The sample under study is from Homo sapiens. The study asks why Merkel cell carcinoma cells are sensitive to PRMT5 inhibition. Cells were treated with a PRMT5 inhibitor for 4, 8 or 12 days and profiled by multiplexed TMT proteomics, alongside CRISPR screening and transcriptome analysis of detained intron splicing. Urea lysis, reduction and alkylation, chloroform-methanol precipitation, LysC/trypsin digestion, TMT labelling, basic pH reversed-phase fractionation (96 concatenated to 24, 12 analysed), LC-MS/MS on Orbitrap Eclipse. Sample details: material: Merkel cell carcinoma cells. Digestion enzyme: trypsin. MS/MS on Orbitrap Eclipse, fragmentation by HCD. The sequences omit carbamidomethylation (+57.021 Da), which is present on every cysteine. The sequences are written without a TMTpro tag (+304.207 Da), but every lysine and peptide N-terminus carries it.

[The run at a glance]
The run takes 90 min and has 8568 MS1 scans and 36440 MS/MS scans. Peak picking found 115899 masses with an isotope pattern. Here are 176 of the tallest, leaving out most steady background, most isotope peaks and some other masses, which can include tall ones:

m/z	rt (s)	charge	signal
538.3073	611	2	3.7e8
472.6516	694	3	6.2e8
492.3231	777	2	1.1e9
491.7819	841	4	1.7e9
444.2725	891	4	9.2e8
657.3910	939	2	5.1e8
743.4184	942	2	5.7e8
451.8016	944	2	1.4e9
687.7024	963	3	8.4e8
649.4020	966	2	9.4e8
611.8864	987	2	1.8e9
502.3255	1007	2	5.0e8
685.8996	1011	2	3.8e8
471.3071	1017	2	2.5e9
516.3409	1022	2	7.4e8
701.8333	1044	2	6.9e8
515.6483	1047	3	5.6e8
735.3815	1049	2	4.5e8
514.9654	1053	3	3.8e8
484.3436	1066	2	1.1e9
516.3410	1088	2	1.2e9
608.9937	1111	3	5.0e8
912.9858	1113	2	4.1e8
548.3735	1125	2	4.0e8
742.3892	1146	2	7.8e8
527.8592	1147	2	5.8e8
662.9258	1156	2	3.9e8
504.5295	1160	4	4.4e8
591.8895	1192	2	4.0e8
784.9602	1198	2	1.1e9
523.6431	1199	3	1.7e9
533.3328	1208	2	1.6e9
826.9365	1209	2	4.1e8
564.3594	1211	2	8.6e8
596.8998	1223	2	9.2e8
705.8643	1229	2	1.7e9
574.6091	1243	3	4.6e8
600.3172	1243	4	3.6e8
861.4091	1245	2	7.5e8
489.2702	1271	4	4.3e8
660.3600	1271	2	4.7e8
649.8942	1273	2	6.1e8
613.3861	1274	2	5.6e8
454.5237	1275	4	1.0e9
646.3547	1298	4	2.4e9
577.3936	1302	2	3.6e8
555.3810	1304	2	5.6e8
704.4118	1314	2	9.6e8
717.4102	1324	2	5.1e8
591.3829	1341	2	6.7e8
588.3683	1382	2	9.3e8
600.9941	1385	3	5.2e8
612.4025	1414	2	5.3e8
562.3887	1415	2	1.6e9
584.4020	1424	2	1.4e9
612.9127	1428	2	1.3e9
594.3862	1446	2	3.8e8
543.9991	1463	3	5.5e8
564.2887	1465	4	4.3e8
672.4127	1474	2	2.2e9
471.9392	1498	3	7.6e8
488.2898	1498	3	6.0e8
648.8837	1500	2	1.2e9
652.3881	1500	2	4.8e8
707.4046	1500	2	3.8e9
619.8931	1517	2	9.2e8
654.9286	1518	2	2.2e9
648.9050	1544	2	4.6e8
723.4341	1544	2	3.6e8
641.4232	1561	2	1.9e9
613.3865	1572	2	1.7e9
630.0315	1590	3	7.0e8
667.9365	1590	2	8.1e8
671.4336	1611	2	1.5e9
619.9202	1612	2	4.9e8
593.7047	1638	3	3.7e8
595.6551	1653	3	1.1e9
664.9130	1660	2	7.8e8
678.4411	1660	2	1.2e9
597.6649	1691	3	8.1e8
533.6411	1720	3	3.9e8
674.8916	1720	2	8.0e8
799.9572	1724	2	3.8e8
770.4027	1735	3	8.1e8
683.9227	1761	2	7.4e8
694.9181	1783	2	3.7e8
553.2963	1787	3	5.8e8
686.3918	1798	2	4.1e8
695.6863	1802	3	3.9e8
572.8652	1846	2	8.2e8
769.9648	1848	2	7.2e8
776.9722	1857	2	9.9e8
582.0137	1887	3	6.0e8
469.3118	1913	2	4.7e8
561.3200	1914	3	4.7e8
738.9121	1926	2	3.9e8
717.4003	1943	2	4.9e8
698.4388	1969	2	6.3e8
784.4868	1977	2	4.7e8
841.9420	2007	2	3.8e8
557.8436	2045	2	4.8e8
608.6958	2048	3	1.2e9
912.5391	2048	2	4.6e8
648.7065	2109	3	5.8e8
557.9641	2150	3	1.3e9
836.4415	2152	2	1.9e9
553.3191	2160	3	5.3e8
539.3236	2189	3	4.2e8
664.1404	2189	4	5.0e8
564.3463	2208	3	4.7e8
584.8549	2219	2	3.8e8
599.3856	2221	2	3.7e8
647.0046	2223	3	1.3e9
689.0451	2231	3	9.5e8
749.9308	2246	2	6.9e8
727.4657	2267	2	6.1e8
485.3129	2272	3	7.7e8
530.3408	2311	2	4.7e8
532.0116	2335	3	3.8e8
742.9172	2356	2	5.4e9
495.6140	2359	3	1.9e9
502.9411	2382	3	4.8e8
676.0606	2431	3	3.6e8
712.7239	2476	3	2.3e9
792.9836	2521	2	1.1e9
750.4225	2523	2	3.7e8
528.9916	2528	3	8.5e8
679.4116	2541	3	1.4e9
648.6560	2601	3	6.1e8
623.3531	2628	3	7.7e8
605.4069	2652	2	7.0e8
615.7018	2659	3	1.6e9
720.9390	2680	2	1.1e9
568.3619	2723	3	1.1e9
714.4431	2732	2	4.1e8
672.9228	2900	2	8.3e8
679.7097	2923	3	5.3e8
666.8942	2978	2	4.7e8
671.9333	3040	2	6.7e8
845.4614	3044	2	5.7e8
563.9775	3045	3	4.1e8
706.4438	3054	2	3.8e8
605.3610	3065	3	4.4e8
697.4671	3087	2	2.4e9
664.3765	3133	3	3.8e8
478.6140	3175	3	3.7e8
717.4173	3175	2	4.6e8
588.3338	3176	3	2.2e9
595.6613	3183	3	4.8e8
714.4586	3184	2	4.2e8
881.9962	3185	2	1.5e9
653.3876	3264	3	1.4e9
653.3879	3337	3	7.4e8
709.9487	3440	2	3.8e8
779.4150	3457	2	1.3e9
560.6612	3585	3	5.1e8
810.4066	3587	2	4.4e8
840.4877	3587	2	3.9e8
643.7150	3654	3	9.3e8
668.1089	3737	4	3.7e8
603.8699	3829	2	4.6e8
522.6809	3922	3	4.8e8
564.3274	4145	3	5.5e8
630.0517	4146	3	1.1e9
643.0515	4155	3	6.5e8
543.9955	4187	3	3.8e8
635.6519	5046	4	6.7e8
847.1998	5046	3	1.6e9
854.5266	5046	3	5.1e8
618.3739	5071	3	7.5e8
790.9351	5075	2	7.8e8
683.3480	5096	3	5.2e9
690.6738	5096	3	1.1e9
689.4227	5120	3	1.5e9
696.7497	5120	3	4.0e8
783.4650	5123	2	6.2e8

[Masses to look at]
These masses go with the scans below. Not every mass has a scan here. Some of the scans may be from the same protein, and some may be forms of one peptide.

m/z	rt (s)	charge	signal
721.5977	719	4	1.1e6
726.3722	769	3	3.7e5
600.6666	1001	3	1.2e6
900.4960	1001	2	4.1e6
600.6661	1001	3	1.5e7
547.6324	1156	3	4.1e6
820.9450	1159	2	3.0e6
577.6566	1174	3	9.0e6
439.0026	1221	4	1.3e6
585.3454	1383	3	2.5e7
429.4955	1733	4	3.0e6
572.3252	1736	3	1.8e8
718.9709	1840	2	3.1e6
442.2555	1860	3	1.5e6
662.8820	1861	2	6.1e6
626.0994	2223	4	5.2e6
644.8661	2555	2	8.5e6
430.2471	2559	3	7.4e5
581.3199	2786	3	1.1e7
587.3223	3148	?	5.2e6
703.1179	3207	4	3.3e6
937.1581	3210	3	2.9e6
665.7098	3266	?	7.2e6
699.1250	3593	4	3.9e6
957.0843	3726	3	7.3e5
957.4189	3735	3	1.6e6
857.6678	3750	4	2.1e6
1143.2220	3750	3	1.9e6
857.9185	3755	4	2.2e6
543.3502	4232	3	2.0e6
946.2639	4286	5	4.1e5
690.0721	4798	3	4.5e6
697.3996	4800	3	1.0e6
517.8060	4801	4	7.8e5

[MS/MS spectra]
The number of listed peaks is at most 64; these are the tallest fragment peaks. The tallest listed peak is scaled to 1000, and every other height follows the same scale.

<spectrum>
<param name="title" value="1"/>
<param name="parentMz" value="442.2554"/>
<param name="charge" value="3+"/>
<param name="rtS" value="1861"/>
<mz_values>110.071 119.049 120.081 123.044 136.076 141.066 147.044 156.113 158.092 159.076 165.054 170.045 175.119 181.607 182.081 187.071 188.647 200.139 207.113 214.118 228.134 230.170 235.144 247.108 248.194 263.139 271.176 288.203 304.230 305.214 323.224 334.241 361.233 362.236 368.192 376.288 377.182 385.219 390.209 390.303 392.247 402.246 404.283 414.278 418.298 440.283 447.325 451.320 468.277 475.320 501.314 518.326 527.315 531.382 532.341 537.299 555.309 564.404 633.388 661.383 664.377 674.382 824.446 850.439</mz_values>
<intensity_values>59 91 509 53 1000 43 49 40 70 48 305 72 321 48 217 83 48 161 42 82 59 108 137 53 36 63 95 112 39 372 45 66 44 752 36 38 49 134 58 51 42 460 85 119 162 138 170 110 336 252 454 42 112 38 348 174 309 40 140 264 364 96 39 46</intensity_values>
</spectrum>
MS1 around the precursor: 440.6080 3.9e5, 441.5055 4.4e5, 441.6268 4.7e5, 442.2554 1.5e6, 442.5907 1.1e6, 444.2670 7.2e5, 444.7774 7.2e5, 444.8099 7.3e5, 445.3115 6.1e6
Peptide matches:
1) GIGEYVNIR | very strong
Source protein: Pre-mRNA-splicing factor ATP-dependent RNA helicase PRP16 (DHX38, Q92620)
Peak labels: 136.076 -> imm(Y); 158.092 -> y_1-17; 159.076 -> int GE-28; 175.119 -> y_1; 187.071 -> int GE; 200.139 -> int NI-28; 214.118 -> int VN; 228.134 -> int NI; 235.144 -> int YV-28; 263.139 -> int YV; 271.176 -> y_2-17; 288.203 -> y_2; 305.214 -> whole tag; 334.241 -> a_1; 362.236 -> b_1; 377.182 -> int YVN; 385.219 -> y_3-17; 402.246 -> y_3; 447.325 -> a_2; 475.320 -> b_2; 501.314 -> y_4; 532.341 -> b_3; 633.388 -> a_4; 661.383 -> b_4; 664.377 -> y_5; 824.446 -> b_5; 850.439 -> y_7

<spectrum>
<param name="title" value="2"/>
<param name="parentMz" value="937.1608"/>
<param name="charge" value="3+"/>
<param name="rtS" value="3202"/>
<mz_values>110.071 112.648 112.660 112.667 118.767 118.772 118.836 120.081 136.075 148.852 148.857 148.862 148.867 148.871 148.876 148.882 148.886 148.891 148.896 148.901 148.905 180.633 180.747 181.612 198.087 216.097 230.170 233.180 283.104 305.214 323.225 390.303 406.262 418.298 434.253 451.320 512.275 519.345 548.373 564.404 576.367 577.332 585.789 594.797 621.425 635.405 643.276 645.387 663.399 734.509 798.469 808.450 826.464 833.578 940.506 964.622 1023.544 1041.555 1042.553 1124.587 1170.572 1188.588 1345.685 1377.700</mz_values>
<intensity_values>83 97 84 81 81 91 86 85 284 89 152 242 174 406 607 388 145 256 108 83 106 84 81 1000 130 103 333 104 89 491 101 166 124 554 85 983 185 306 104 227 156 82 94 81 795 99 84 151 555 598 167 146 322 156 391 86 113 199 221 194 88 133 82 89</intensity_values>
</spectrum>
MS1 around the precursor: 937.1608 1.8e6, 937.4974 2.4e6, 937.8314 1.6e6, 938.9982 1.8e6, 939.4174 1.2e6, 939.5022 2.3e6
Peptide matches:
1) LTGSYNTM(+15.99)VGNNEGSMVLGLK | very strong
Source protein: Sorting and assembly machinery component 50 homolog (SAMM50, Q9Y512)
Peak labels: 136.075 -> imm(Y); 198.087 -> int NT-18; 216.097 -> int NT; 305.214 -> whole tag; 390.303 -> a_1; 418.298 -> b_1; 451.320 -> y_1; 519.345 -> b_2; 548.373 -> a_3; 564.404 -> y_2; 576.367 -> b_3; 621.425 -> y_3; 635.405 -> a_4; 645.387 -> b_4-18; 663.399 -> b_4; 734.509 -> y_4; 798.469 -> a_5; 808.450 -> b_5-18; 826.464 -> b_5; 833.578 -> y_5; 940.506 -> b_6; 964.622 -> y_6; 1023.544 -> b_7-18; 1041.555 -> b_7; 1042.553 -> b_7 M+1; 1124.587 -> b_8-64; 1170.572 -> b_8-18; 1188.588 -> b_8

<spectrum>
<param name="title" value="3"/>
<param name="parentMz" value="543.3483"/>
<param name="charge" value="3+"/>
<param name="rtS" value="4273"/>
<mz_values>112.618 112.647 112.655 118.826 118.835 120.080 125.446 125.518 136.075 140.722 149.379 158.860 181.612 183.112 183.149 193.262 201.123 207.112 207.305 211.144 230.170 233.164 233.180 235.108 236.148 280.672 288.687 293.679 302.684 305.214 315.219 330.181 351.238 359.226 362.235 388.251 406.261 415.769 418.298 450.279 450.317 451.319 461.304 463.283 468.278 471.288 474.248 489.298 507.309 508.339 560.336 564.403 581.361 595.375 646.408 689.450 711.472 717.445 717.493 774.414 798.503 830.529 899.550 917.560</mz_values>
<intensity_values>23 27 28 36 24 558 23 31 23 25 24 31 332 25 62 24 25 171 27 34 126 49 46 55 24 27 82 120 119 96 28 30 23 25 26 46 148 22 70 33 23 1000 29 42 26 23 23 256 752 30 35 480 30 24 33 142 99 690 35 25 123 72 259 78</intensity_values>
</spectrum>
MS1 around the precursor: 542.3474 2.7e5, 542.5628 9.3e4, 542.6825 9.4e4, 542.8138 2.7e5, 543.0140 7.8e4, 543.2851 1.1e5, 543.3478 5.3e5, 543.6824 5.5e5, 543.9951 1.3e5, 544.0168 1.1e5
Peptide matches:
1) TTPLLSFLK | very strong
Source protein: Regulator of nonsense transcripts 3B (UPF3B, Q9BZI7)
Peak labels: 120.080 -> imm(F); 183.112 -> int LS-18; 183.149 -> int PL-28; 201.123 -> int LS; 207.112 -> int SF-28; 211.144 -> int PL; 235.108 -> int SF; 305.214 -> whole tag; 406.261 -> b_1; 451.319 -> y_1; 489.298 -> b_2-18; 507.309 -> b_2; 564.403 -> y_2; 689.450 -> a_4; 711.472 -> y_3; 717.445 -> b_4; 798.503 -> y_4; 830.529 -> b_5; 899.550 -> b_6-18; 917.560 -> b_6

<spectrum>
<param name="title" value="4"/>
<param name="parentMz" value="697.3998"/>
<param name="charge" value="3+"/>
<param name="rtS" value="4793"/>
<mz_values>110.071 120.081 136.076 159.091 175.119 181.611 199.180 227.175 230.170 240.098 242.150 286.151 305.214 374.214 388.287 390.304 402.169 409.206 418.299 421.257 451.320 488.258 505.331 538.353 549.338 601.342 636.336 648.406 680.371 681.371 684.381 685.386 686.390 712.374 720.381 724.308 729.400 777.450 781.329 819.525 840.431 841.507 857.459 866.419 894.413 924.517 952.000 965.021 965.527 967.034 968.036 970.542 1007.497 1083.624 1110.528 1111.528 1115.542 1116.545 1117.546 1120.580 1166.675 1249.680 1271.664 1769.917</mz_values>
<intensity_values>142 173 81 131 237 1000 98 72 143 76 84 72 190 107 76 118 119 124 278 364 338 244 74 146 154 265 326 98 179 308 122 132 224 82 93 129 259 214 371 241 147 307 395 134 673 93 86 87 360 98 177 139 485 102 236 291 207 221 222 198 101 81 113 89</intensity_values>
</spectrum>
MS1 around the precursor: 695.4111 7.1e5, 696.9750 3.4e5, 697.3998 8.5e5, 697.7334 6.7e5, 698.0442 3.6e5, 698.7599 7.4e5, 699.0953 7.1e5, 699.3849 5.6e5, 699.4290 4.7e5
Peptide matches:
1) LMVEFPLDPALSK and a sodium ion in place of a proton (+21.982 Da), position not fixed by the fragments | strong
Source protein: Pre-mRNA-splicing factor ATP-dependent RNA helicase PRP16 (DHX38, Q92620)
Peak labels: 120.081 -> imm(F); 305.214 -> whole tag; 390.304 -> a_1; 418.299 -> b_1; 451.320 -> y_1; 538.353 -> y_2; 549.338 -> b_2; 648.406 -> b_3; 777.450 -> b_4; 819.525 -> y_5; 924.517 -> b_5; 1166.675 -> y_8; 1271.664 -> b_8

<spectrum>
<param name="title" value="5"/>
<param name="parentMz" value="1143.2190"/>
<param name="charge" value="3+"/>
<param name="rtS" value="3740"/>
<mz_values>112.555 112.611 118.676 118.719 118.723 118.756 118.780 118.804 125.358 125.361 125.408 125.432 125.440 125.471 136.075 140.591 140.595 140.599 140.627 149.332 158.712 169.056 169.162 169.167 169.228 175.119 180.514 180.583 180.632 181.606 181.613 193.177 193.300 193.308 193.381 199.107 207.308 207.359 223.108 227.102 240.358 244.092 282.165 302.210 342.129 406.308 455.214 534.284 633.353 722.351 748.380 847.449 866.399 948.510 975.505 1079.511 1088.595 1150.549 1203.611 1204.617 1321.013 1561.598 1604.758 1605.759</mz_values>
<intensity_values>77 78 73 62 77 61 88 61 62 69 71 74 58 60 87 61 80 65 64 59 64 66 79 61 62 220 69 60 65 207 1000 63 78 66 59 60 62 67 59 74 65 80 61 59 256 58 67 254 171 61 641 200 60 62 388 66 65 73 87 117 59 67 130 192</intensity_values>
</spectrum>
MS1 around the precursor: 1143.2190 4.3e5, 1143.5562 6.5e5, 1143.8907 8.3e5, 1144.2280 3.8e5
Peptide matches:
1) NDVDVQIDQESYLPEDIAGGVEIYNGDR | strong
Source protein: V-type proton ATPase subunit E 1 (ATP6V1E1, P36543)
Peak labels: 136.075 -> imm(Y); 175.119 -> y_1; 342.129 -> int PED; 455.214 -> int LPED; 534.284 -> b_2; 633.353 -> b_3; 748.380 -> b_4; 847.449 -> b_5; 866.399 -> y_7; 975.505 -> b_6; 1079.511 -> y_10; 1088.595 -> b_7; 1150.549 -> y_11; 1203.611 -> b_8; 1204.617 -> b_8 M+1; 1604.758 -> y_15; 1605.759 -> y_15 M+1

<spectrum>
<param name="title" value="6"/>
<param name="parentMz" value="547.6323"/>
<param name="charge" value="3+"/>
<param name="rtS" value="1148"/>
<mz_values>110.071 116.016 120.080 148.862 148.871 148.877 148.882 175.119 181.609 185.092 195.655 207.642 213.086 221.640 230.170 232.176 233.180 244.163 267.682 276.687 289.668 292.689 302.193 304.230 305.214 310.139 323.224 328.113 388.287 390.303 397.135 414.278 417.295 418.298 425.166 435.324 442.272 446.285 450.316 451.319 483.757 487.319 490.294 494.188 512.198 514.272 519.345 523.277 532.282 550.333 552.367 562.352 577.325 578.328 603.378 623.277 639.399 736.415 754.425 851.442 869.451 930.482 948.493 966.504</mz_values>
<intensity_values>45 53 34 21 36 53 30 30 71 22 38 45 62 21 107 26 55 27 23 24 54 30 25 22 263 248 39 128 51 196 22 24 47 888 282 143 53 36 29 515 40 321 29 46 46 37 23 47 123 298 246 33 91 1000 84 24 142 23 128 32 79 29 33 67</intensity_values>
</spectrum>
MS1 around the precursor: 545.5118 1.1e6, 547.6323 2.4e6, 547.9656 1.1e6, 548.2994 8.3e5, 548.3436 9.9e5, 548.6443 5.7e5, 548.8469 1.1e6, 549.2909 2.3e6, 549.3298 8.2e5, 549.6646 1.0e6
Peptide matches:
1) LCPPDDSTK | very strong
Source protein: Regulator of nonsense transcripts 3B (UPF3B, Q9BZI7)
Peak labels: 185.092 -> int PD-28; 213.086 -> int PD; 267.682 -> y_2-18(2+); 276.687 -> y_2(2+); 305.214 -> whole tag; 310.139 -> int PPD; 328.113 -> int PDD; 390.303 -> a_1; 418.298 -> b_1; 425.166 -> int PPDD; 451.319 -> y_1; 483.757 -> y_6(2+); 512.198 -> int PPDDS; 523.277 -> y_7-18(2+); 532.282 -> y_7(2+); 550.333 -> a_2; 552.367 -> y_2; 578.328 -> b_2; 639.399 -> y_3; 736.415 -> y_4-18; 754.425 -> y_4; 851.442 -> y_5-18; 869.451 -> y_5; 948.493 -> y_6-18; 966.504 -> y_6

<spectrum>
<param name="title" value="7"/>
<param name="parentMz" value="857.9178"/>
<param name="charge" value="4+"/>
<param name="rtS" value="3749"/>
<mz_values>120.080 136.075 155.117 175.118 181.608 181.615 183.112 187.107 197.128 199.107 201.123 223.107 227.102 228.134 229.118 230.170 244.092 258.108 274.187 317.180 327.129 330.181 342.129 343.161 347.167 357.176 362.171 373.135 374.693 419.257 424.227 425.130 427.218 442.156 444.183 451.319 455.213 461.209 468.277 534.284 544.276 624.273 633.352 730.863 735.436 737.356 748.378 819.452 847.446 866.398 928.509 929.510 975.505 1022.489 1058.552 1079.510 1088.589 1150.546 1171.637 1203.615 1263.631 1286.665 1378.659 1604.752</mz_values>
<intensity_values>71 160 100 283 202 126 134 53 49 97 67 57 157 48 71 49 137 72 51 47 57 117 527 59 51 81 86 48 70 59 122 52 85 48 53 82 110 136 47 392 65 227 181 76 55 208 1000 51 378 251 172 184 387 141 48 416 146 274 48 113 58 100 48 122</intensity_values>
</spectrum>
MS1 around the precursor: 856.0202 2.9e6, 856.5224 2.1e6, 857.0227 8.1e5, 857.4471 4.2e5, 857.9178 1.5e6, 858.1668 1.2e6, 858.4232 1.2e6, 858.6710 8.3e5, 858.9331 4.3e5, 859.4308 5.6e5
Peptide matches:
1) NDVDVQIDQESYLPEDIAGGVEIYNGDR with an M+1 precursor | very strong
Source protein: V-type proton ATPase subunit E 1 (ATP6V1E1, P36543)
Peak labels: 136.075 -> imm(Y); 175.118 -> y_1; 199.107 -> int PE-28; 201.123 -> int ID-28; 227.102 -> int PE; 228.134 -> int VQ; 229.118 -> int ID; 244.092 -> int DQ; 258.108 -> int QE; 342.129 -> int PED; 343.161 -> int DVQ; 347.167 -> y_3; 357.176 -> int QID; 373.135 -> int DQE; 419.257 -> b_1; 444.183 -> y_4-17; 455.213 -> int LPED; 461.209 -> y_4; 534.284 -> b_2; 624.273 -> y_5; 633.352 -> b_3; 737.356 -> y_6; 748.378 -> b_4; 819.452 -> a_5; 847.446 -> b_5; 866.398 -> y_7; 975.505 -> b_6; 1022.489 -> y_9; 1079.510 -> y_10; 1088.589 -> b_7; 1150.546 -> y_11; 1203.615 -> b_8; 1263.631 -> y_12; 1378.659 -> y_13; 1604.752 -> y_15

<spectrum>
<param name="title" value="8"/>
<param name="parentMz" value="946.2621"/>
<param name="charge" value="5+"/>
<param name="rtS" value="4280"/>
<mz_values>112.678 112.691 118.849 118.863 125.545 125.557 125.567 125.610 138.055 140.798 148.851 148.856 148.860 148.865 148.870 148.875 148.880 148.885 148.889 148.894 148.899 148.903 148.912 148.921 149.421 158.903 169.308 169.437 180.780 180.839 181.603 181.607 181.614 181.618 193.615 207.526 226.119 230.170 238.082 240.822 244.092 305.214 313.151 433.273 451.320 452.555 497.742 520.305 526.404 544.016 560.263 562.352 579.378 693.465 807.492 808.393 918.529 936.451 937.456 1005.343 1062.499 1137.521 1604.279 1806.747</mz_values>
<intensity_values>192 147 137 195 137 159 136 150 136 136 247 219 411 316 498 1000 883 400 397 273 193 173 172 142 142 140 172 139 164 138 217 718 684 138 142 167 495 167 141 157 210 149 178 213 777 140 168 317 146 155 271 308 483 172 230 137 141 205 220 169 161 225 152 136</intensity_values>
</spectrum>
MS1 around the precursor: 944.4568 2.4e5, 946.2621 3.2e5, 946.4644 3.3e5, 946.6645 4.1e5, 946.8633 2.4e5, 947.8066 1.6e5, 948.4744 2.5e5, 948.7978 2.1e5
Peptide matches:
1) AGSCQQGSGPAASAATASPQLSSEIENLMSQGYSYQDIQK with an M+1 precursor | very weak
2) AGSCQQGSGPAASAATASPQLSSEIEN(+0.98)LMSQGYSYQDIQK | very weak
Source protein: E3 ubiquitin-protein ligase CBL (CBL, P22681), if the peptide is right
Peak labels (top candidate): 305.214 -> whole tag; 433.273 -> b_2; 451.320 -> y_1; 520.305 -> b_3; 562.352 -> y_2-17; 579.378 -> y_2; 807.492 -> y_4; 808.393 -> b_5; 918.529 -> y_5-17; 936.451 -> b_6; 937.456 -> b_6 M+1; 1062.499 -> b_8-18; 1137.521 -> b_9

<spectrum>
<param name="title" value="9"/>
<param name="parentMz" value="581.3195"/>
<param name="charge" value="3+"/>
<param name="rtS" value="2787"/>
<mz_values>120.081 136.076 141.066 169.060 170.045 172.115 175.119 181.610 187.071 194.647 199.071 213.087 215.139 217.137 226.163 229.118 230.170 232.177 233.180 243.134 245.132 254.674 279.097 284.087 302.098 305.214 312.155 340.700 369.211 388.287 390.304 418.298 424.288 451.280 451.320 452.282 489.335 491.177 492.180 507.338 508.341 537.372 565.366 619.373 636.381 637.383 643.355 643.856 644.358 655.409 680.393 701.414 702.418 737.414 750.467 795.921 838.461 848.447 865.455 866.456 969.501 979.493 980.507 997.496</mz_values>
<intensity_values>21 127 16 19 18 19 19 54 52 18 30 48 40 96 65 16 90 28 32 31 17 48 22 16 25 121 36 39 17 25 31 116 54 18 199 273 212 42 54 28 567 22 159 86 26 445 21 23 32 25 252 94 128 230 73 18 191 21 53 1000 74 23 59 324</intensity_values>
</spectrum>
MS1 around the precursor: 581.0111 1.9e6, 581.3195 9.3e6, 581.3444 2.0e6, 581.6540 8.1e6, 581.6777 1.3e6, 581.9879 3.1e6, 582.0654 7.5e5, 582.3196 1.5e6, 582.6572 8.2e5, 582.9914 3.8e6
Peptide matches: unassigned

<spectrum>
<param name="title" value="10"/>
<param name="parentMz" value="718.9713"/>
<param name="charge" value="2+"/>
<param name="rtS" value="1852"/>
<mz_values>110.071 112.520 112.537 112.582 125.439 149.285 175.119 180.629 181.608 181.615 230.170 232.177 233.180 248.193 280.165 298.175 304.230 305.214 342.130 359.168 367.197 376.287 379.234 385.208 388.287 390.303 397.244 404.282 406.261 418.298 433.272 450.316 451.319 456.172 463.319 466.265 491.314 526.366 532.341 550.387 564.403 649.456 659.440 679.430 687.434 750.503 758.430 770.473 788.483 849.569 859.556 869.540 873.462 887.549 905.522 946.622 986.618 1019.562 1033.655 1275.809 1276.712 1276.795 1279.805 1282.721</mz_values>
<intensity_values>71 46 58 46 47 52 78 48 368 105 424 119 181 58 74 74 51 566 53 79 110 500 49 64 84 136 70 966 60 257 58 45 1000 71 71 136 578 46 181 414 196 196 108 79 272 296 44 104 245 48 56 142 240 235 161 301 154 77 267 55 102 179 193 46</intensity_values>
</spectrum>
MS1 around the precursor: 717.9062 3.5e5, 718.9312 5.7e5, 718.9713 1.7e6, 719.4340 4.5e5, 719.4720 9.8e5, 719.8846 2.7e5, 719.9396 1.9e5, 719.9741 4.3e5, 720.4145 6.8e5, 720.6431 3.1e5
Peptide matches:
1) VSPVTVVK | very strong
Source protein: Lysoplasmalogenase TMEM86A (TMEM86A, Q8N2M4)
Peak labels: 280.165 -> int PVT-18; 298.175 -> int PVT; 305.214 -> whole tag; 376.287 -> a_1; 385.208 -> int SPVT; 397.244 -> int PVTV; 404.282 -> b_1; 451.319 -> y_1; 463.319 -> a_2; 491.314 -> b_2; 550.387 -> y_2; 649.456 -> y_3; 659.440 -> a_4; 687.434 -> b_4; 750.503 -> y_4; 770.473 -> b_5-18; 788.483 -> b_5; 849.569 -> y_5; 859.556 -> a_6; 869.540 -> b_6-18; 887.549 -> b_6; 946.622 -> y_6; 986.618 -> b_7; 1033.655 -> y_7

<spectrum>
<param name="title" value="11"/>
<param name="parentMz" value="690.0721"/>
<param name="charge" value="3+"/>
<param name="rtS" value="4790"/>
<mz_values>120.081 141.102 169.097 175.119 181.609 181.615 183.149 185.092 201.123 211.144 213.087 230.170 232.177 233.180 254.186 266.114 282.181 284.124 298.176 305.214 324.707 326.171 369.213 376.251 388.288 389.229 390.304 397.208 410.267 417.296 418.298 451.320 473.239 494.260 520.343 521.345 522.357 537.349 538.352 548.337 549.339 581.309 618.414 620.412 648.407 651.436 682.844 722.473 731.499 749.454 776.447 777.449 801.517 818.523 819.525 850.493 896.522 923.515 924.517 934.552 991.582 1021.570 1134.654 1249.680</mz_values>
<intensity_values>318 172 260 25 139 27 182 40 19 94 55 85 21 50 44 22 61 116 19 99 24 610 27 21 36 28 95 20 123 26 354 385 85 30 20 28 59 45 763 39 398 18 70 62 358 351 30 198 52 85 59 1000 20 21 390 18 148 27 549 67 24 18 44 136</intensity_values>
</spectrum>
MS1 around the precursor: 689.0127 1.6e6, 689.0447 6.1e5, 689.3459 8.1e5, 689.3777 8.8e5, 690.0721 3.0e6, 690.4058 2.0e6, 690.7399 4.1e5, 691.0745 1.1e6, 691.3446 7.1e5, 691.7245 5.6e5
Relative to scan 4, this peptide measures about 21.98 Da lighter. Recurring here: that scan's b_1, b_2, b_3, b_4, b_5, y_1, y_2 and y_5. Shifted by that mass: scan 4's b_8 to 1249.680.
Peptide matches:
1) LMVEFPLDPALSK | very strong
Source protein: Pre-mRNA-splicing factor ATP-dependent RNA helicase PRP16 (DHX38, Q92620)
Peak labels: 120.081 -> imm(F); 141.102 -> int PA-28; 169.097 -> int PA; 183.149 -> int PL-28; 185.092 -> int DP-28; 201.123 -> int LS; 211.144 -> int PL; 213.087 -> int DP; 282.181 -> int PAL; 284.124 -> int DPA; 305.214 -> whole tag; 326.171 -> int PLD; 369.213 -> int PALS; 390.304 -> a_1; 397.208 -> int LDPA; 410.267 -> y_5(2+); 418.298 -> b_1; 451.320 -> y_1; 473.239 -> int VEFP; 494.260 -> int PLDPA; 520.343 -> y_2-18; 521.345 -> a_2; 538.352 -> y_2; 549.339 -> b_2; 620.412 -> a_3; 648.407 -> b_3; 651.436 -> y_3; 722.473 -> y_4; 749.454 -> a_4; 777.449 -> b_4; 801.517 -> y_5-18; 819.525 -> y_5; 896.522 -> a_5; 924.517 -> b_5; 934.552 -> y_6; 1021.570 -> b_6; 1134.654 -> b_7; 1249.680 -> b_8

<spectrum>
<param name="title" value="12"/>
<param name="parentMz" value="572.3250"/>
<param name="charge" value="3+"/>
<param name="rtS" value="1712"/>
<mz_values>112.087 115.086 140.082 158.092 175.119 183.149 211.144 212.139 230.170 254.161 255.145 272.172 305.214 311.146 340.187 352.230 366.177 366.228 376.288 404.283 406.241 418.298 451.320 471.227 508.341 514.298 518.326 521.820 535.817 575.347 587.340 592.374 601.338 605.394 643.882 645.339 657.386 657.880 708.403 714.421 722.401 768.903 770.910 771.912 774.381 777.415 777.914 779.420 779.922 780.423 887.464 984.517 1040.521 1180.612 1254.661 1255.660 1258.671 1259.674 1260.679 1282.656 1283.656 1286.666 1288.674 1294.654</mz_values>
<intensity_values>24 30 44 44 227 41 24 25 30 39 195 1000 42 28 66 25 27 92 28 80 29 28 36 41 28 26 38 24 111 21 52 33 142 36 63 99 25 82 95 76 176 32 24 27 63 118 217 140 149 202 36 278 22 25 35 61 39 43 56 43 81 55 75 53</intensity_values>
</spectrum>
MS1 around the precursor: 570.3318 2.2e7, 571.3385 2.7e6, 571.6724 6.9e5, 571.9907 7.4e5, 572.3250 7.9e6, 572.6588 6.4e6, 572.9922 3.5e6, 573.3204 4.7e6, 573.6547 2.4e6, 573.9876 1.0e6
Peptide matches:
1) VNGRPLEMIEPR | very strong
Source protein: Small ribosomal subunit protein uS9 (RPS16, P62249)
Peak labels: 112.087 -> imm(R-17); 158.092 -> y_1-17; 175.119 -> y_1; 183.149 -> int PL-28; 211.144 -> int PL; 254.161 -> y_2-18; 255.145 -> y_2-17; 272.172 -> y_2; 305.214 -> whole tag; 340.187 -> int PLE; 366.228 -> b_4(2+); 376.288 -> a_1; 404.283 -> b_1; 406.241 -> b_5-17(2+); 471.227 -> int PLEM; 514.298 -> y_4; 518.326 -> b_2; 535.817 -> b_7(2+); 575.347 -> b_3; 601.338 -> b_8(2+); 645.339 -> y_5; 657.880 -> b_9(2+); 714.421 -> b_4-17; 722.401 -> b_10(2+); 774.381 -> y_6; 887.464 -> y_7; 984.517 -> y_8; 1180.612 -> y_10-17; 1294.654 -> y_11-17

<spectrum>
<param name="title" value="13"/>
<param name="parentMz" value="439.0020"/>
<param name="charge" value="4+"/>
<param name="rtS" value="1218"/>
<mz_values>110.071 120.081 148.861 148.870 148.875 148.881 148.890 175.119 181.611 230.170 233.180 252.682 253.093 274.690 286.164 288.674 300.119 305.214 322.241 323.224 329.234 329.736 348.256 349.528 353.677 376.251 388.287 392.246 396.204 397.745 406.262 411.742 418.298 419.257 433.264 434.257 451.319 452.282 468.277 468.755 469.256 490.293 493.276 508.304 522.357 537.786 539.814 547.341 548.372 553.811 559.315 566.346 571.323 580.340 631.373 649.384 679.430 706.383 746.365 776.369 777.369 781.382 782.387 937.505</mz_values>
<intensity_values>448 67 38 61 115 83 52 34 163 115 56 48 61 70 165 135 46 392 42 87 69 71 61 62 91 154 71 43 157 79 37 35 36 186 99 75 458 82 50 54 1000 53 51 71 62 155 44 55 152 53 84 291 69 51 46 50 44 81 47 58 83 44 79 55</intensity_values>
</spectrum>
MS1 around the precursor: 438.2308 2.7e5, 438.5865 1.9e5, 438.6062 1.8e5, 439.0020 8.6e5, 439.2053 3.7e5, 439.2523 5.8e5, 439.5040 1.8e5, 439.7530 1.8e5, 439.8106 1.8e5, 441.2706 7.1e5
Peptide matches:
1) RDFVDHLDK | very strong
Source protein: Beta-arrestin-2 (ARRB2, P32121)
Peak labels: 110.071 -> imm(H); 120.081 -> imm(F); 253.093 -> int DH; 288.674 -> b_2(2+); 305.214 -> whole tag; 411.742 -> b_4(2+); 451.319 -> y_1; 469.256 -> b_5(2+); 537.786 -> b_6(2+); 559.315 -> b_2-17; 566.346 -> y_2; 679.430 -> y_3; 706.383 -> b_3-17; 937.505 -> b_5

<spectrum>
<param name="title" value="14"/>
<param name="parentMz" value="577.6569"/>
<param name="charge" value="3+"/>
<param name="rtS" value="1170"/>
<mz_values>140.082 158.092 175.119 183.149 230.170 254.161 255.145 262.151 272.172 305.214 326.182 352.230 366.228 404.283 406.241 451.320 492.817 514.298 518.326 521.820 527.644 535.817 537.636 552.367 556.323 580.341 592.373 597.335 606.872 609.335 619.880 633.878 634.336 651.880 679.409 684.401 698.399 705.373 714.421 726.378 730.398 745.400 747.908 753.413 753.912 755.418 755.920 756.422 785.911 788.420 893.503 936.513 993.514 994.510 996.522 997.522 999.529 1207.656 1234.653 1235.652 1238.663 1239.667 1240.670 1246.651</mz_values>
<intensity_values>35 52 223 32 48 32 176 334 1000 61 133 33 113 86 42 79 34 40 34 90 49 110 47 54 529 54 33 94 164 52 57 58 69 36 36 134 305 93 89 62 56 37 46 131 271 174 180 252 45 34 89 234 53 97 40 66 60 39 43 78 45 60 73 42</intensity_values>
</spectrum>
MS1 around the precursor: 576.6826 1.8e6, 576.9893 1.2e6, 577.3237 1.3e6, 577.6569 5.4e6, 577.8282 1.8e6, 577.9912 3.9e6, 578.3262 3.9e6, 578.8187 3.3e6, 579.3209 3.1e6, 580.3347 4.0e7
Compared with scan 12, this peptide measures about 16.00 Da heavier. Shared peaks include that scan's b_1, b_2, b_4(2+), b_7(2+), y_1, y_2 and y_4. Shifted by that mass, divided by the ion's charge: that scan's b_8(2+) to 609.335, b_10(2+) to 730.398.
Peptide matches:
1) VNGRPLEM(+15.99)IEPR | very strong
Source protein: Small ribosomal subunit protein uS9 (RPS16, P62249)
Peak labels: 158.092 -> y_1-17; 175.119 -> y_1; 254.161 -> y_2-18; 255.145 -> y_2-17; 272.172 -> y_2; 305.214 -> whole tag; 366.228 -> b_4(2+); 404.283 -> b_1; 406.241 -> b_5-17(2+); 514.298 -> y_4; 518.326 -> b_2; 535.817 -> b_7(2+); 556.323 -> parent-64(3+); 597.335 -> y_5-64; 609.335 -> b_8(2+); 714.421 -> b_4-17; 726.378 -> y_6-64; 730.398 -> b_10(2+); 936.513 -> y_8-64

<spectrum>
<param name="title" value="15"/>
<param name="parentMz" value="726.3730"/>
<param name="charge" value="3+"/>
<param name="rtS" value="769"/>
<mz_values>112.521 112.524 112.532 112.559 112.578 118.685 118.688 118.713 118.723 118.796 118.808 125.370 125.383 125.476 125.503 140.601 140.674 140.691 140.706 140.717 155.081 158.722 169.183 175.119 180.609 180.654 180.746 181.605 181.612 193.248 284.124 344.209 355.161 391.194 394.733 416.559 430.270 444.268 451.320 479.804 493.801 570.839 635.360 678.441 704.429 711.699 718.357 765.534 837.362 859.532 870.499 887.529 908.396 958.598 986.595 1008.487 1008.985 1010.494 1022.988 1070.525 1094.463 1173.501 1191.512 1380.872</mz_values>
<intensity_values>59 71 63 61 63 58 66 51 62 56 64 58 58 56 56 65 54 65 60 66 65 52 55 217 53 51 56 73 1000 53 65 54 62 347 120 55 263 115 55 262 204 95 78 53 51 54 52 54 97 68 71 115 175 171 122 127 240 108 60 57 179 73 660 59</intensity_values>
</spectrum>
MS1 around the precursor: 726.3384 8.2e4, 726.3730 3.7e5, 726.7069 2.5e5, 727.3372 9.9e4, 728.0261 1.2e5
Peptide matches:
1) RPETVVPGEATETDSER | very strong
Source protein: Biogenesis of lysosome-related organelles complex 1 subunit 3 (BLOC1S3, Q6QNY0)
Peak labels: 175.119 -> y_1; 284.124 -> int PGE; 344.209 -> b_3(2+); 355.161 -> int PGEA; 391.194 -> y_3; 394.733 -> b_4(2+); 444.268 -> b_5(2+); 493.801 -> b_6(2+); 570.839 -> b_8(2+); 635.360 -> b_9(2+); 837.362 -> y_7; 859.532 -> a_5; 870.499 -> b_5-17; 887.529 -> b_5; 908.396 -> y_8; 958.598 -> a_6; 986.595 -> b_6; 1094.463 -> y_10; 1173.501 -> y_11-18; 1191.512 -> y_11

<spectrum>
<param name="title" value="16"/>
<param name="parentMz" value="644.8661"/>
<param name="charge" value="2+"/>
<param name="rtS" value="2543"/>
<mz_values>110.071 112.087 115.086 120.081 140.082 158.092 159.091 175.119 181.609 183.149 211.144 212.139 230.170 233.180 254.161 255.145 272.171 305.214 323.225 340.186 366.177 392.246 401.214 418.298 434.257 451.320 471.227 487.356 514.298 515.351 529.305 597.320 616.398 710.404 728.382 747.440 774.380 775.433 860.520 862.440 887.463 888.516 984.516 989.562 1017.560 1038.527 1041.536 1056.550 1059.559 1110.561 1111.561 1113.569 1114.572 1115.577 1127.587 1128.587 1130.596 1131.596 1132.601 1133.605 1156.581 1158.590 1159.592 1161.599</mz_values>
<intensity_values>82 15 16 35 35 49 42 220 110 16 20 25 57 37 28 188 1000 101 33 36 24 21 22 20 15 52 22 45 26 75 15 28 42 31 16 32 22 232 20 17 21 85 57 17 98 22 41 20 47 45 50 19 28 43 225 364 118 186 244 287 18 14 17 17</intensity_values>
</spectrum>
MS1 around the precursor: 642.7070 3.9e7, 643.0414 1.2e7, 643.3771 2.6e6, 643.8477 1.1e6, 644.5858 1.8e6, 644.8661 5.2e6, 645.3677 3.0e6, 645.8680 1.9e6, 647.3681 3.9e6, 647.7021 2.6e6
Relative to scan 12, this peptide measures about 426.24 Da lighter. Recurring here: scan 12's y_1, y_2, y_4, y_6 and y_7.
Peptide matches:
1) PLEMIEPR | very strong
Source protein: Small ribosomal subunit protein uS9 (RPS16, P62249)
Peak labels: 112.087 -> imm(R-17); 158.092 -> y_1-17; 175.119 -> y_1; 254.161 -> y_2-18; 255.145 -> y_2-17; 272.171 -> y_2; 305.214 -> whole tag; 340.186 -> int IEP; 401.214 -> y_3; 471.227 -> int MIEP; 487.356 -> a_2; 514.298 -> y_4; 515.351 -> b_2; 616.398 -> a_3; 747.440 -> a_4; 774.380 -> y_6; 775.433 -> b_4; 860.520 -> a_5; 887.463 -> y_7; 888.516 -> b_5; 989.562 -> a_6; 1017.560 -> b_6

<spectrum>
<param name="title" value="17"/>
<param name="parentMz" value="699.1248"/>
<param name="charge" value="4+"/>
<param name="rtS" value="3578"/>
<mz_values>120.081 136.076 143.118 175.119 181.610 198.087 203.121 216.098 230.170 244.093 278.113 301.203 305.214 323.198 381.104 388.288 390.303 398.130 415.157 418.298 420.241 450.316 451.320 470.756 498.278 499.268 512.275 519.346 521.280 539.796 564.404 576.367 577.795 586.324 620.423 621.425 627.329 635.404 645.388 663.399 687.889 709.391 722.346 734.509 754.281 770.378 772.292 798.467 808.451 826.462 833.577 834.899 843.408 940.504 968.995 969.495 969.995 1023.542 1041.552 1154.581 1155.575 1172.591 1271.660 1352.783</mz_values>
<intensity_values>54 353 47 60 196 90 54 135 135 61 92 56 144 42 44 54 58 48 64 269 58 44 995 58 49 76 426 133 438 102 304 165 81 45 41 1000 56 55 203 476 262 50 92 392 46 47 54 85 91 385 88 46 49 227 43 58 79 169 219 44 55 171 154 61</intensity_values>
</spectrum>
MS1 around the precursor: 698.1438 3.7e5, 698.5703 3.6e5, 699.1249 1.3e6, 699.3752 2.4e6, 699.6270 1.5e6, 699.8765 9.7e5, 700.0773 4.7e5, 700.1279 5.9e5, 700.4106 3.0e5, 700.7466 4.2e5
Relative to scan 2, the neutral mass is about 15.99 Da lighter. Recurring here: scan 2's b_5, b_6, b_7, y_1, y_2, y_3, y_4 and y_5. Shifted by that mass: scan 2's b_8 to 1172.591.
Peptide matches:
1) LTGSYNTMVGNNEGSMVLGLK | very strong
Source protein: Sorting and assembly machinery component 50 homolog (SAMM50, Q9Y512)
Peak labels: 136.076 -> imm(Y); 198.087 -> int NT-18; 216.098 -> int NT; 244.093 -> int NE; 278.113 -> int YN; 305.214 -> whole tag; 390.303 -> a_1; 415.157 -> int GNNE; 418.298 -> b_1; 451.320 -> y_1; 519.346 -> b_2; 564.404 -> y_2; 576.367 -> b_3; 621.425 -> y_3; 635.404 -> a_4; 645.388 -> b_4-18; 663.399 -> b_4; 734.509 -> y_4; 798.467 -> a_5; 808.451 -> b_5-18; 826.462 -> b_5; 833.577 -> y_5; 940.504 -> b_6; 1023.542 -> b_7-18; 1041.552 -> b_7; 1154.581 -> b_8-18; 1155.575 -> b_8-17; 1172.591 -> b_8; 1271.660 -> b_9

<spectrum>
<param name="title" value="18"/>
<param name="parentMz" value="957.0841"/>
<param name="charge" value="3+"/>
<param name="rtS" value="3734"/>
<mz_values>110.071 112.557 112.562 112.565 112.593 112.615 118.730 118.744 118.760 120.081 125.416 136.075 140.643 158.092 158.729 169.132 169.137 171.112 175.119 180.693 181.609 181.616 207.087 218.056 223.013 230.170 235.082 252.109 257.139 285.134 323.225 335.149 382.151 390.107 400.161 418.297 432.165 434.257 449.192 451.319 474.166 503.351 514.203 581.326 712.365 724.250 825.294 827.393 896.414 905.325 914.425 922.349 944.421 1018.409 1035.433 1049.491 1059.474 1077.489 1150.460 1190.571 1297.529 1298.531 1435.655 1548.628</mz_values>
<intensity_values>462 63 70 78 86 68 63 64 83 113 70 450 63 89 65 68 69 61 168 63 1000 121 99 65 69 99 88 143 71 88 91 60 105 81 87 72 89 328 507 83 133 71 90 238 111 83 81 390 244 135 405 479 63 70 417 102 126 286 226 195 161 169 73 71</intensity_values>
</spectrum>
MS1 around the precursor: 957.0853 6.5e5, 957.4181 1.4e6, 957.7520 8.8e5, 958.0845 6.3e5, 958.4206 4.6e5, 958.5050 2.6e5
Peptide matches:
1) EFMDSYLMNHFDLPTCDNCR | very strong
Source protein: DNA repair protein complementing XP-A cells (XPA, P23025)
Peak labels: 110.071 -> imm(H); 120.081 -> imm(F); 136.075 -> imm(Y); 158.092 -> y_1-17; 175.119 -> y_1; 252.109 -> int NH; 257.139 -> int HF-28; 285.134 -> int HF; 335.149 -> y_2; 390.107 -> int CDN; 400.161 -> int HFD; 432.165 -> y_3-17; 434.257 -> b_1; 449.192 -> y_3; 474.166 -> int PTCD; 514.203 -> int NHFD; 581.326 -> b_2; 712.365 -> b_3; 724.250 -> y_5; 825.294 -> y_6; 827.393 -> b_4; 896.414 -> b_5-18; 905.325 -> y_7-17; 914.425 -> b_5; 922.349 -> y_7; 1018.409 -> y_8-17; 1035.433 -> y_8; 1049.491 -> a_6; 1059.474 -> b_6-18; 1077.489 -> b_6; 1150.460 -> y_9; 1190.571 -> b_7; 1297.529 -> y_10; 1298.531 -> y_10 M+1; 1435.655 -> b_9; 1548.628 -> y_12

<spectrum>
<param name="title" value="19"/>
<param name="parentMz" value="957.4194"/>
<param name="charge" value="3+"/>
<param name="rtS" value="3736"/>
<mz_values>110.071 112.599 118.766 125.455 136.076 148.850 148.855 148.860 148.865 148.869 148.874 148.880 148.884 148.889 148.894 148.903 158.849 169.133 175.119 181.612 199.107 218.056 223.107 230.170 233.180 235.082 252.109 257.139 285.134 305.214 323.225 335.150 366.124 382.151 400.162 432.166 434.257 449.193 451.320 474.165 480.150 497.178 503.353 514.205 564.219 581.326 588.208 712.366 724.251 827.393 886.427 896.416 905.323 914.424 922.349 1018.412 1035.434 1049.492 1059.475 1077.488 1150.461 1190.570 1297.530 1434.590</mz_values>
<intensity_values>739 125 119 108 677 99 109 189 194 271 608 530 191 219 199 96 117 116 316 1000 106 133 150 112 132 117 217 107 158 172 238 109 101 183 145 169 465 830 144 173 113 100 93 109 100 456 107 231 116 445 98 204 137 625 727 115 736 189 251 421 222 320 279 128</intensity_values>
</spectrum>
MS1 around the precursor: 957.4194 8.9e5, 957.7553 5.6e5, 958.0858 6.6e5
Peptide matches:
1) EFMDSYLMNHFDLPTCDNCR with an M+1 precursor | very strong
Source protein: DNA repair protein complementing XP-A cells (XPA, P23025)
Peak labels: 110.071 -> imm(H); 136.076 -> imm(Y); 175.119 -> y_1; 199.107 -> int PT; 252.109 -> int NH; 257.139 -> int HF-28; 285.134 -> int HF; 305.214 -> whole tag; 335.150 -> y_2; 400.162 -> int HFD; 432.166 -> y_3-17; 434.257 -> b_1; 449.193 -> y_3; 474.165 -> int PTCD; 514.205 -> int NHFD; 564.219 -> y_4; 581.326 -> b_2; 588.208 -> int PTCDN; 712.366 -> b_3; 724.251 -> y_5; 827.393 -> b_4; 886.427 -> a_5; 896.416 -> b_5-18; 905.323 -> y_7-17; 914.424 -> b_5; 922.349 -> y_7; 1018.412 -> y_8-17; 1035.434 -> y_8; 1049.492 -> a_6; 1059.475 -> b_6-18; 1077.488 -> b_6; 1150.461 -> y_9; 1190.570 -> b_7; 1297.530 -> y_10; 1434.590 -> y_11

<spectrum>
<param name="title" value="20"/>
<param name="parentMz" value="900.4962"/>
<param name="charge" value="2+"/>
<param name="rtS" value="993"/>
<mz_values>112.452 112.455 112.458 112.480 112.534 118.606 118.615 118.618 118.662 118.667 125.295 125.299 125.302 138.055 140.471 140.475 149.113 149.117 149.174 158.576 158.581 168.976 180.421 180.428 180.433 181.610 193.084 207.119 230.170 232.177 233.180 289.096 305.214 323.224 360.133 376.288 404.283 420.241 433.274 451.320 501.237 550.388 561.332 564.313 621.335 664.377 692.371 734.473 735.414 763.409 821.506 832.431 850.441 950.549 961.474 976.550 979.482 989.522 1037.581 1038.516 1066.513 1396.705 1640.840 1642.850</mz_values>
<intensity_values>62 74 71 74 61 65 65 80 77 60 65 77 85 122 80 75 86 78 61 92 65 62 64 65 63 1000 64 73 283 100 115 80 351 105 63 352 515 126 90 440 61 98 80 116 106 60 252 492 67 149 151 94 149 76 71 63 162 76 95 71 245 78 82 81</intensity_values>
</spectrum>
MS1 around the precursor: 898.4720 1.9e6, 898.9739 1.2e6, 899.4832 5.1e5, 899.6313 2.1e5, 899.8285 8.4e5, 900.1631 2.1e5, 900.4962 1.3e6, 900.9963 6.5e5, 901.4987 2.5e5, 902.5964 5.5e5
Peptide matches:
1) VCGAASESPSVK | very strong
Source protein: Oxidoreductase NAD-binding domain-containing protein 1 (OXNAD1, Q96HP4)
Peak labels: 289.096 -> int CGA; 305.214 -> whole tag; 360.133 -> int CGAA; 376.288 -> a_1; 404.283 -> b_1; 451.320 -> y_1; 550.388 -> y_2; 564.313 -> b_2; 621.335 -> b_3; 664.377 -> a_4; 692.371 -> b_4; 734.473 -> y_4; 735.414 -> a_5; 763.409 -> b_5; 821.506 -> y_5; 832.431 -> b_6-18; 850.441 -> b_6; 950.549 -> y_6; 961.474 -> b_7-18; 979.482 -> b_7; 1037.581 -> y_7; 1038.516 -> a_8; 1066.513 -> b_8; 1396.705 -> y_11

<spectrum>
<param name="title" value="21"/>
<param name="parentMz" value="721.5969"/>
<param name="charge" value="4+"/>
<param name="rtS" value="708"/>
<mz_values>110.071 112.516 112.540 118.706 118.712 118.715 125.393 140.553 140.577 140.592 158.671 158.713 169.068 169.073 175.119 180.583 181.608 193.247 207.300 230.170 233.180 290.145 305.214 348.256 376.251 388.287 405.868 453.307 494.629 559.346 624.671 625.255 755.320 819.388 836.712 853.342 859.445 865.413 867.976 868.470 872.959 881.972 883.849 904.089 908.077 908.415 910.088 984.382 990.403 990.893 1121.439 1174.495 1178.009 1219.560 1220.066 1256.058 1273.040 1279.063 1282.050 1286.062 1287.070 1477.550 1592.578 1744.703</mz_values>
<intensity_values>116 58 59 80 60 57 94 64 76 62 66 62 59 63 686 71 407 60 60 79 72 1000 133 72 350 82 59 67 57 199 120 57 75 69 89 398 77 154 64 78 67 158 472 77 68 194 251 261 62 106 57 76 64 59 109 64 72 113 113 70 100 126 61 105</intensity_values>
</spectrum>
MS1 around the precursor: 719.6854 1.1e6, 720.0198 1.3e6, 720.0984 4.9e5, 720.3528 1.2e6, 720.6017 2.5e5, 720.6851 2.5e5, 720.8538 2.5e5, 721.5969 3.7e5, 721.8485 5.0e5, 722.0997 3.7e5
Peptide matches:
1) APKPDGPGGGPGGSHMGGNYGDDR, carrying a sodium ion in place of a proton (+21.982 Da) at an undetermined site | weak
Source protein: RNA-binding protein FUS (FUS, P35637), if the peptide is right
Peak labels: 110.071 -> imm(H); 175.119 -> y_1; 290.145 -> y_2; 305.214 -> whole tag; 348.256 -> a_1; 376.251 -> b_1; 453.307 -> b_3(2+); 625.255 -> y_5; 836.712 -> y_23(3+); 853.342 -> y_8; 865.413 -> b_22(3+); 872.959 -> b_14-18(2+); 881.972 -> b_14(2+); 984.382 -> y_9; 1121.439 -> y_10; 1744.703 -> y_19

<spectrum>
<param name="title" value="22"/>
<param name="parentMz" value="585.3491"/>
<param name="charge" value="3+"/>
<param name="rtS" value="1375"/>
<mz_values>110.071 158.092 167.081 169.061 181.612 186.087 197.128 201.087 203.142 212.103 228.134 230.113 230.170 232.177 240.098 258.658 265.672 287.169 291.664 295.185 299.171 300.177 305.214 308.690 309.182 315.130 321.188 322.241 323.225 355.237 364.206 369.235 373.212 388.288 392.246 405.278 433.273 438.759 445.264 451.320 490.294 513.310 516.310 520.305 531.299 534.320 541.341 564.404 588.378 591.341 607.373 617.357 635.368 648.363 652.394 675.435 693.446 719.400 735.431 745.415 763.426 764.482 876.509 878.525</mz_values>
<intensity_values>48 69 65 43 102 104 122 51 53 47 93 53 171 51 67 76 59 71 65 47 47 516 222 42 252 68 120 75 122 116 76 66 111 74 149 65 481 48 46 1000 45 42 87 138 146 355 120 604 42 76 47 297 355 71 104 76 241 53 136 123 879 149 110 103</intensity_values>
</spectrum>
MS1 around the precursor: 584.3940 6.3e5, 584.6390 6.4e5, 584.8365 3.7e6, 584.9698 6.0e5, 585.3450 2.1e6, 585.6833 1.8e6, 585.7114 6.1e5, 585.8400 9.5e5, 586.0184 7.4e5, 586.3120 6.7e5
Peptide matches:
1) QTTQINAELK | very strong
Source protein: Oxidoreductase NAD-binding domain-containing protein 1 (OXNAD1, Q96HP4)
Peak labels: 158.092 -> int NA-28; 186.087 -> int NA; 201.087 -> int AE; 212.103 -> int TQ-18; 228.134 -> int IN; 230.113 -> int TQ; 299.171 -> int INA; 305.214 -> whole tag; 315.130 -> int NAE; 405.278 -> a_1; 433.273 -> b_1; 451.320 -> y_1; 516.310 -> b_2-18; 534.320 -> b_2; 564.404 -> y_2; 607.373 -> a_3; 617.357 -> b_3-18; 635.368 -> b_3; 675.435 -> y_3-18; 693.446 -> y_3; 735.431 -> a_4; 745.415 -> b_4-18; 763.426 -> b_4; 764.482 -> y_4; 876.509 -> b_5; 878.525 -> y_5

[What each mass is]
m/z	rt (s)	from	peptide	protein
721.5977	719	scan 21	APKPDGPGGGPGGSHMGGNYGDDR, carrying a sodium ion in place of a proton (+21.982 Da) at an undetermined site (only a guess)	FUS, if the peptide is right
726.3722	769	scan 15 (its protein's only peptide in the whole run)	RPETVVPGEATETDSER	BLOC1S3 (rests on one peptide)
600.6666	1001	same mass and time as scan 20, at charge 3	VCGAASESPSVK	OXNAD1
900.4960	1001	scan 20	VCGAASESPSVK	OXNAD1
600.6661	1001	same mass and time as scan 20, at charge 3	VCGAASESPSVK	OXNAD1
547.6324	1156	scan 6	LCPPDDSTK	UPF3B
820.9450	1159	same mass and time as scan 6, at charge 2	LCPPDDSTK	UPF3B
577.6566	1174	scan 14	VNGRPLEM(+15.99)IEPR	RPS16
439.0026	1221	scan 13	RDFVDHLDK	ARRB2
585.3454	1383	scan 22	QTTQINAELK	OXNAD1
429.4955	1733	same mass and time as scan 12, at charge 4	VNGRPLEMIEPR	RPS16
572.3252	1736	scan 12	VNGRPLEMIEPR	RPS16
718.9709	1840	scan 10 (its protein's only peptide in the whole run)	VSPVTVVK	TMEM86A (rests on one peptide)
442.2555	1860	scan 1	GIGEYVNIR	DHX38
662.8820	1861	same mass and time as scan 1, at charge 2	GIGEYVNIR	DHX38
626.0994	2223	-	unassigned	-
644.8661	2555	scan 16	PLEMIEPR	RPS16
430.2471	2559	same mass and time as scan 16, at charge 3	PLEMIEPR	RPS16
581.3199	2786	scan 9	unassigned	-
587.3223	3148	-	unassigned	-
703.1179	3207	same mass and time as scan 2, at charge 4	LTGSYNTM(+15.99)VGNNEGSMVLGLK	SAMM50
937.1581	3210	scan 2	LTGSYNTM(+15.99)VGNNEGSMVLGLK	SAMM50
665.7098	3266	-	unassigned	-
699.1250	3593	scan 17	LTGSYNTMVGNNEGSMVLGLK	SAMM50
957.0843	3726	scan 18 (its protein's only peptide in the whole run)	EFMDSYLMNHFDLPTCDNCR	XPA (rests on one peptide)
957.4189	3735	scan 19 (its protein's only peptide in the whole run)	EFMDSYLMNHFDLPTCDNCR with an M+1 precursor	XPA (rests on one peptide)
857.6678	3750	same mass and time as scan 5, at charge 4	NDVDVQIDQESYLPEDIAGGVEIYNGDR	ATP6V1E1
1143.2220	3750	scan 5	NDVDVQIDQESYLPEDIAGGVEIYNGDR	ATP6V1E1
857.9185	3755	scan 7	NDVDVQIDQESYLPEDIAGGVEIYNGDR with an M+1 precursor	ATP6V1E1
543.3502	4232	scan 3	TTPLLSFLK	UPF3B
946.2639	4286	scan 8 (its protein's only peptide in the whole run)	AGSCQQGSGPAASAATASPQLSSEIENLMSQGYSYQDIQK with an M+1 precursor (only a guess)	CBL, if the peptide is right (rests on one peptide)
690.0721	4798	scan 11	LMVEFPLDPALSK	DHX38
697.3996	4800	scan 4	LMVEFPLDPALSK with a sodium ion in place of a proton (+21.982 Da) (unlocalised)	DHX38
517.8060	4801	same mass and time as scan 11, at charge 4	LMVEFPLDPALSK	DHX38

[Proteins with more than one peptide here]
- Scans 1, 4 and 11: 2 peptides of Pre-mRNA-splicing factor ATP-dependent RNA helicase PRP16 (DHX38, Q92620). These scans cover residues 945-957 and 1086-1094 of its 1227 residues.
- Scans 3 and 6: 2 peptides of Regulator of nonsense transcripts 3B (UPF3B, Q9BZI7). These scans cover residues 197-205 and 452-460 of its 483 residues.
- Scans 12, 14 and 16: 2 peptides of Small ribosomal subunit protein uS9 (RPS16, P62249). These scans cover residues 34-45 of its 146 residues.
- Scans 20 and 22: 2 peptides of Oxidoreductase NAD-binding domain-containing protein 1 (OXNAD1, Q96HP4). These scans cover residues 68-79 and 248-257 of its 312 residues.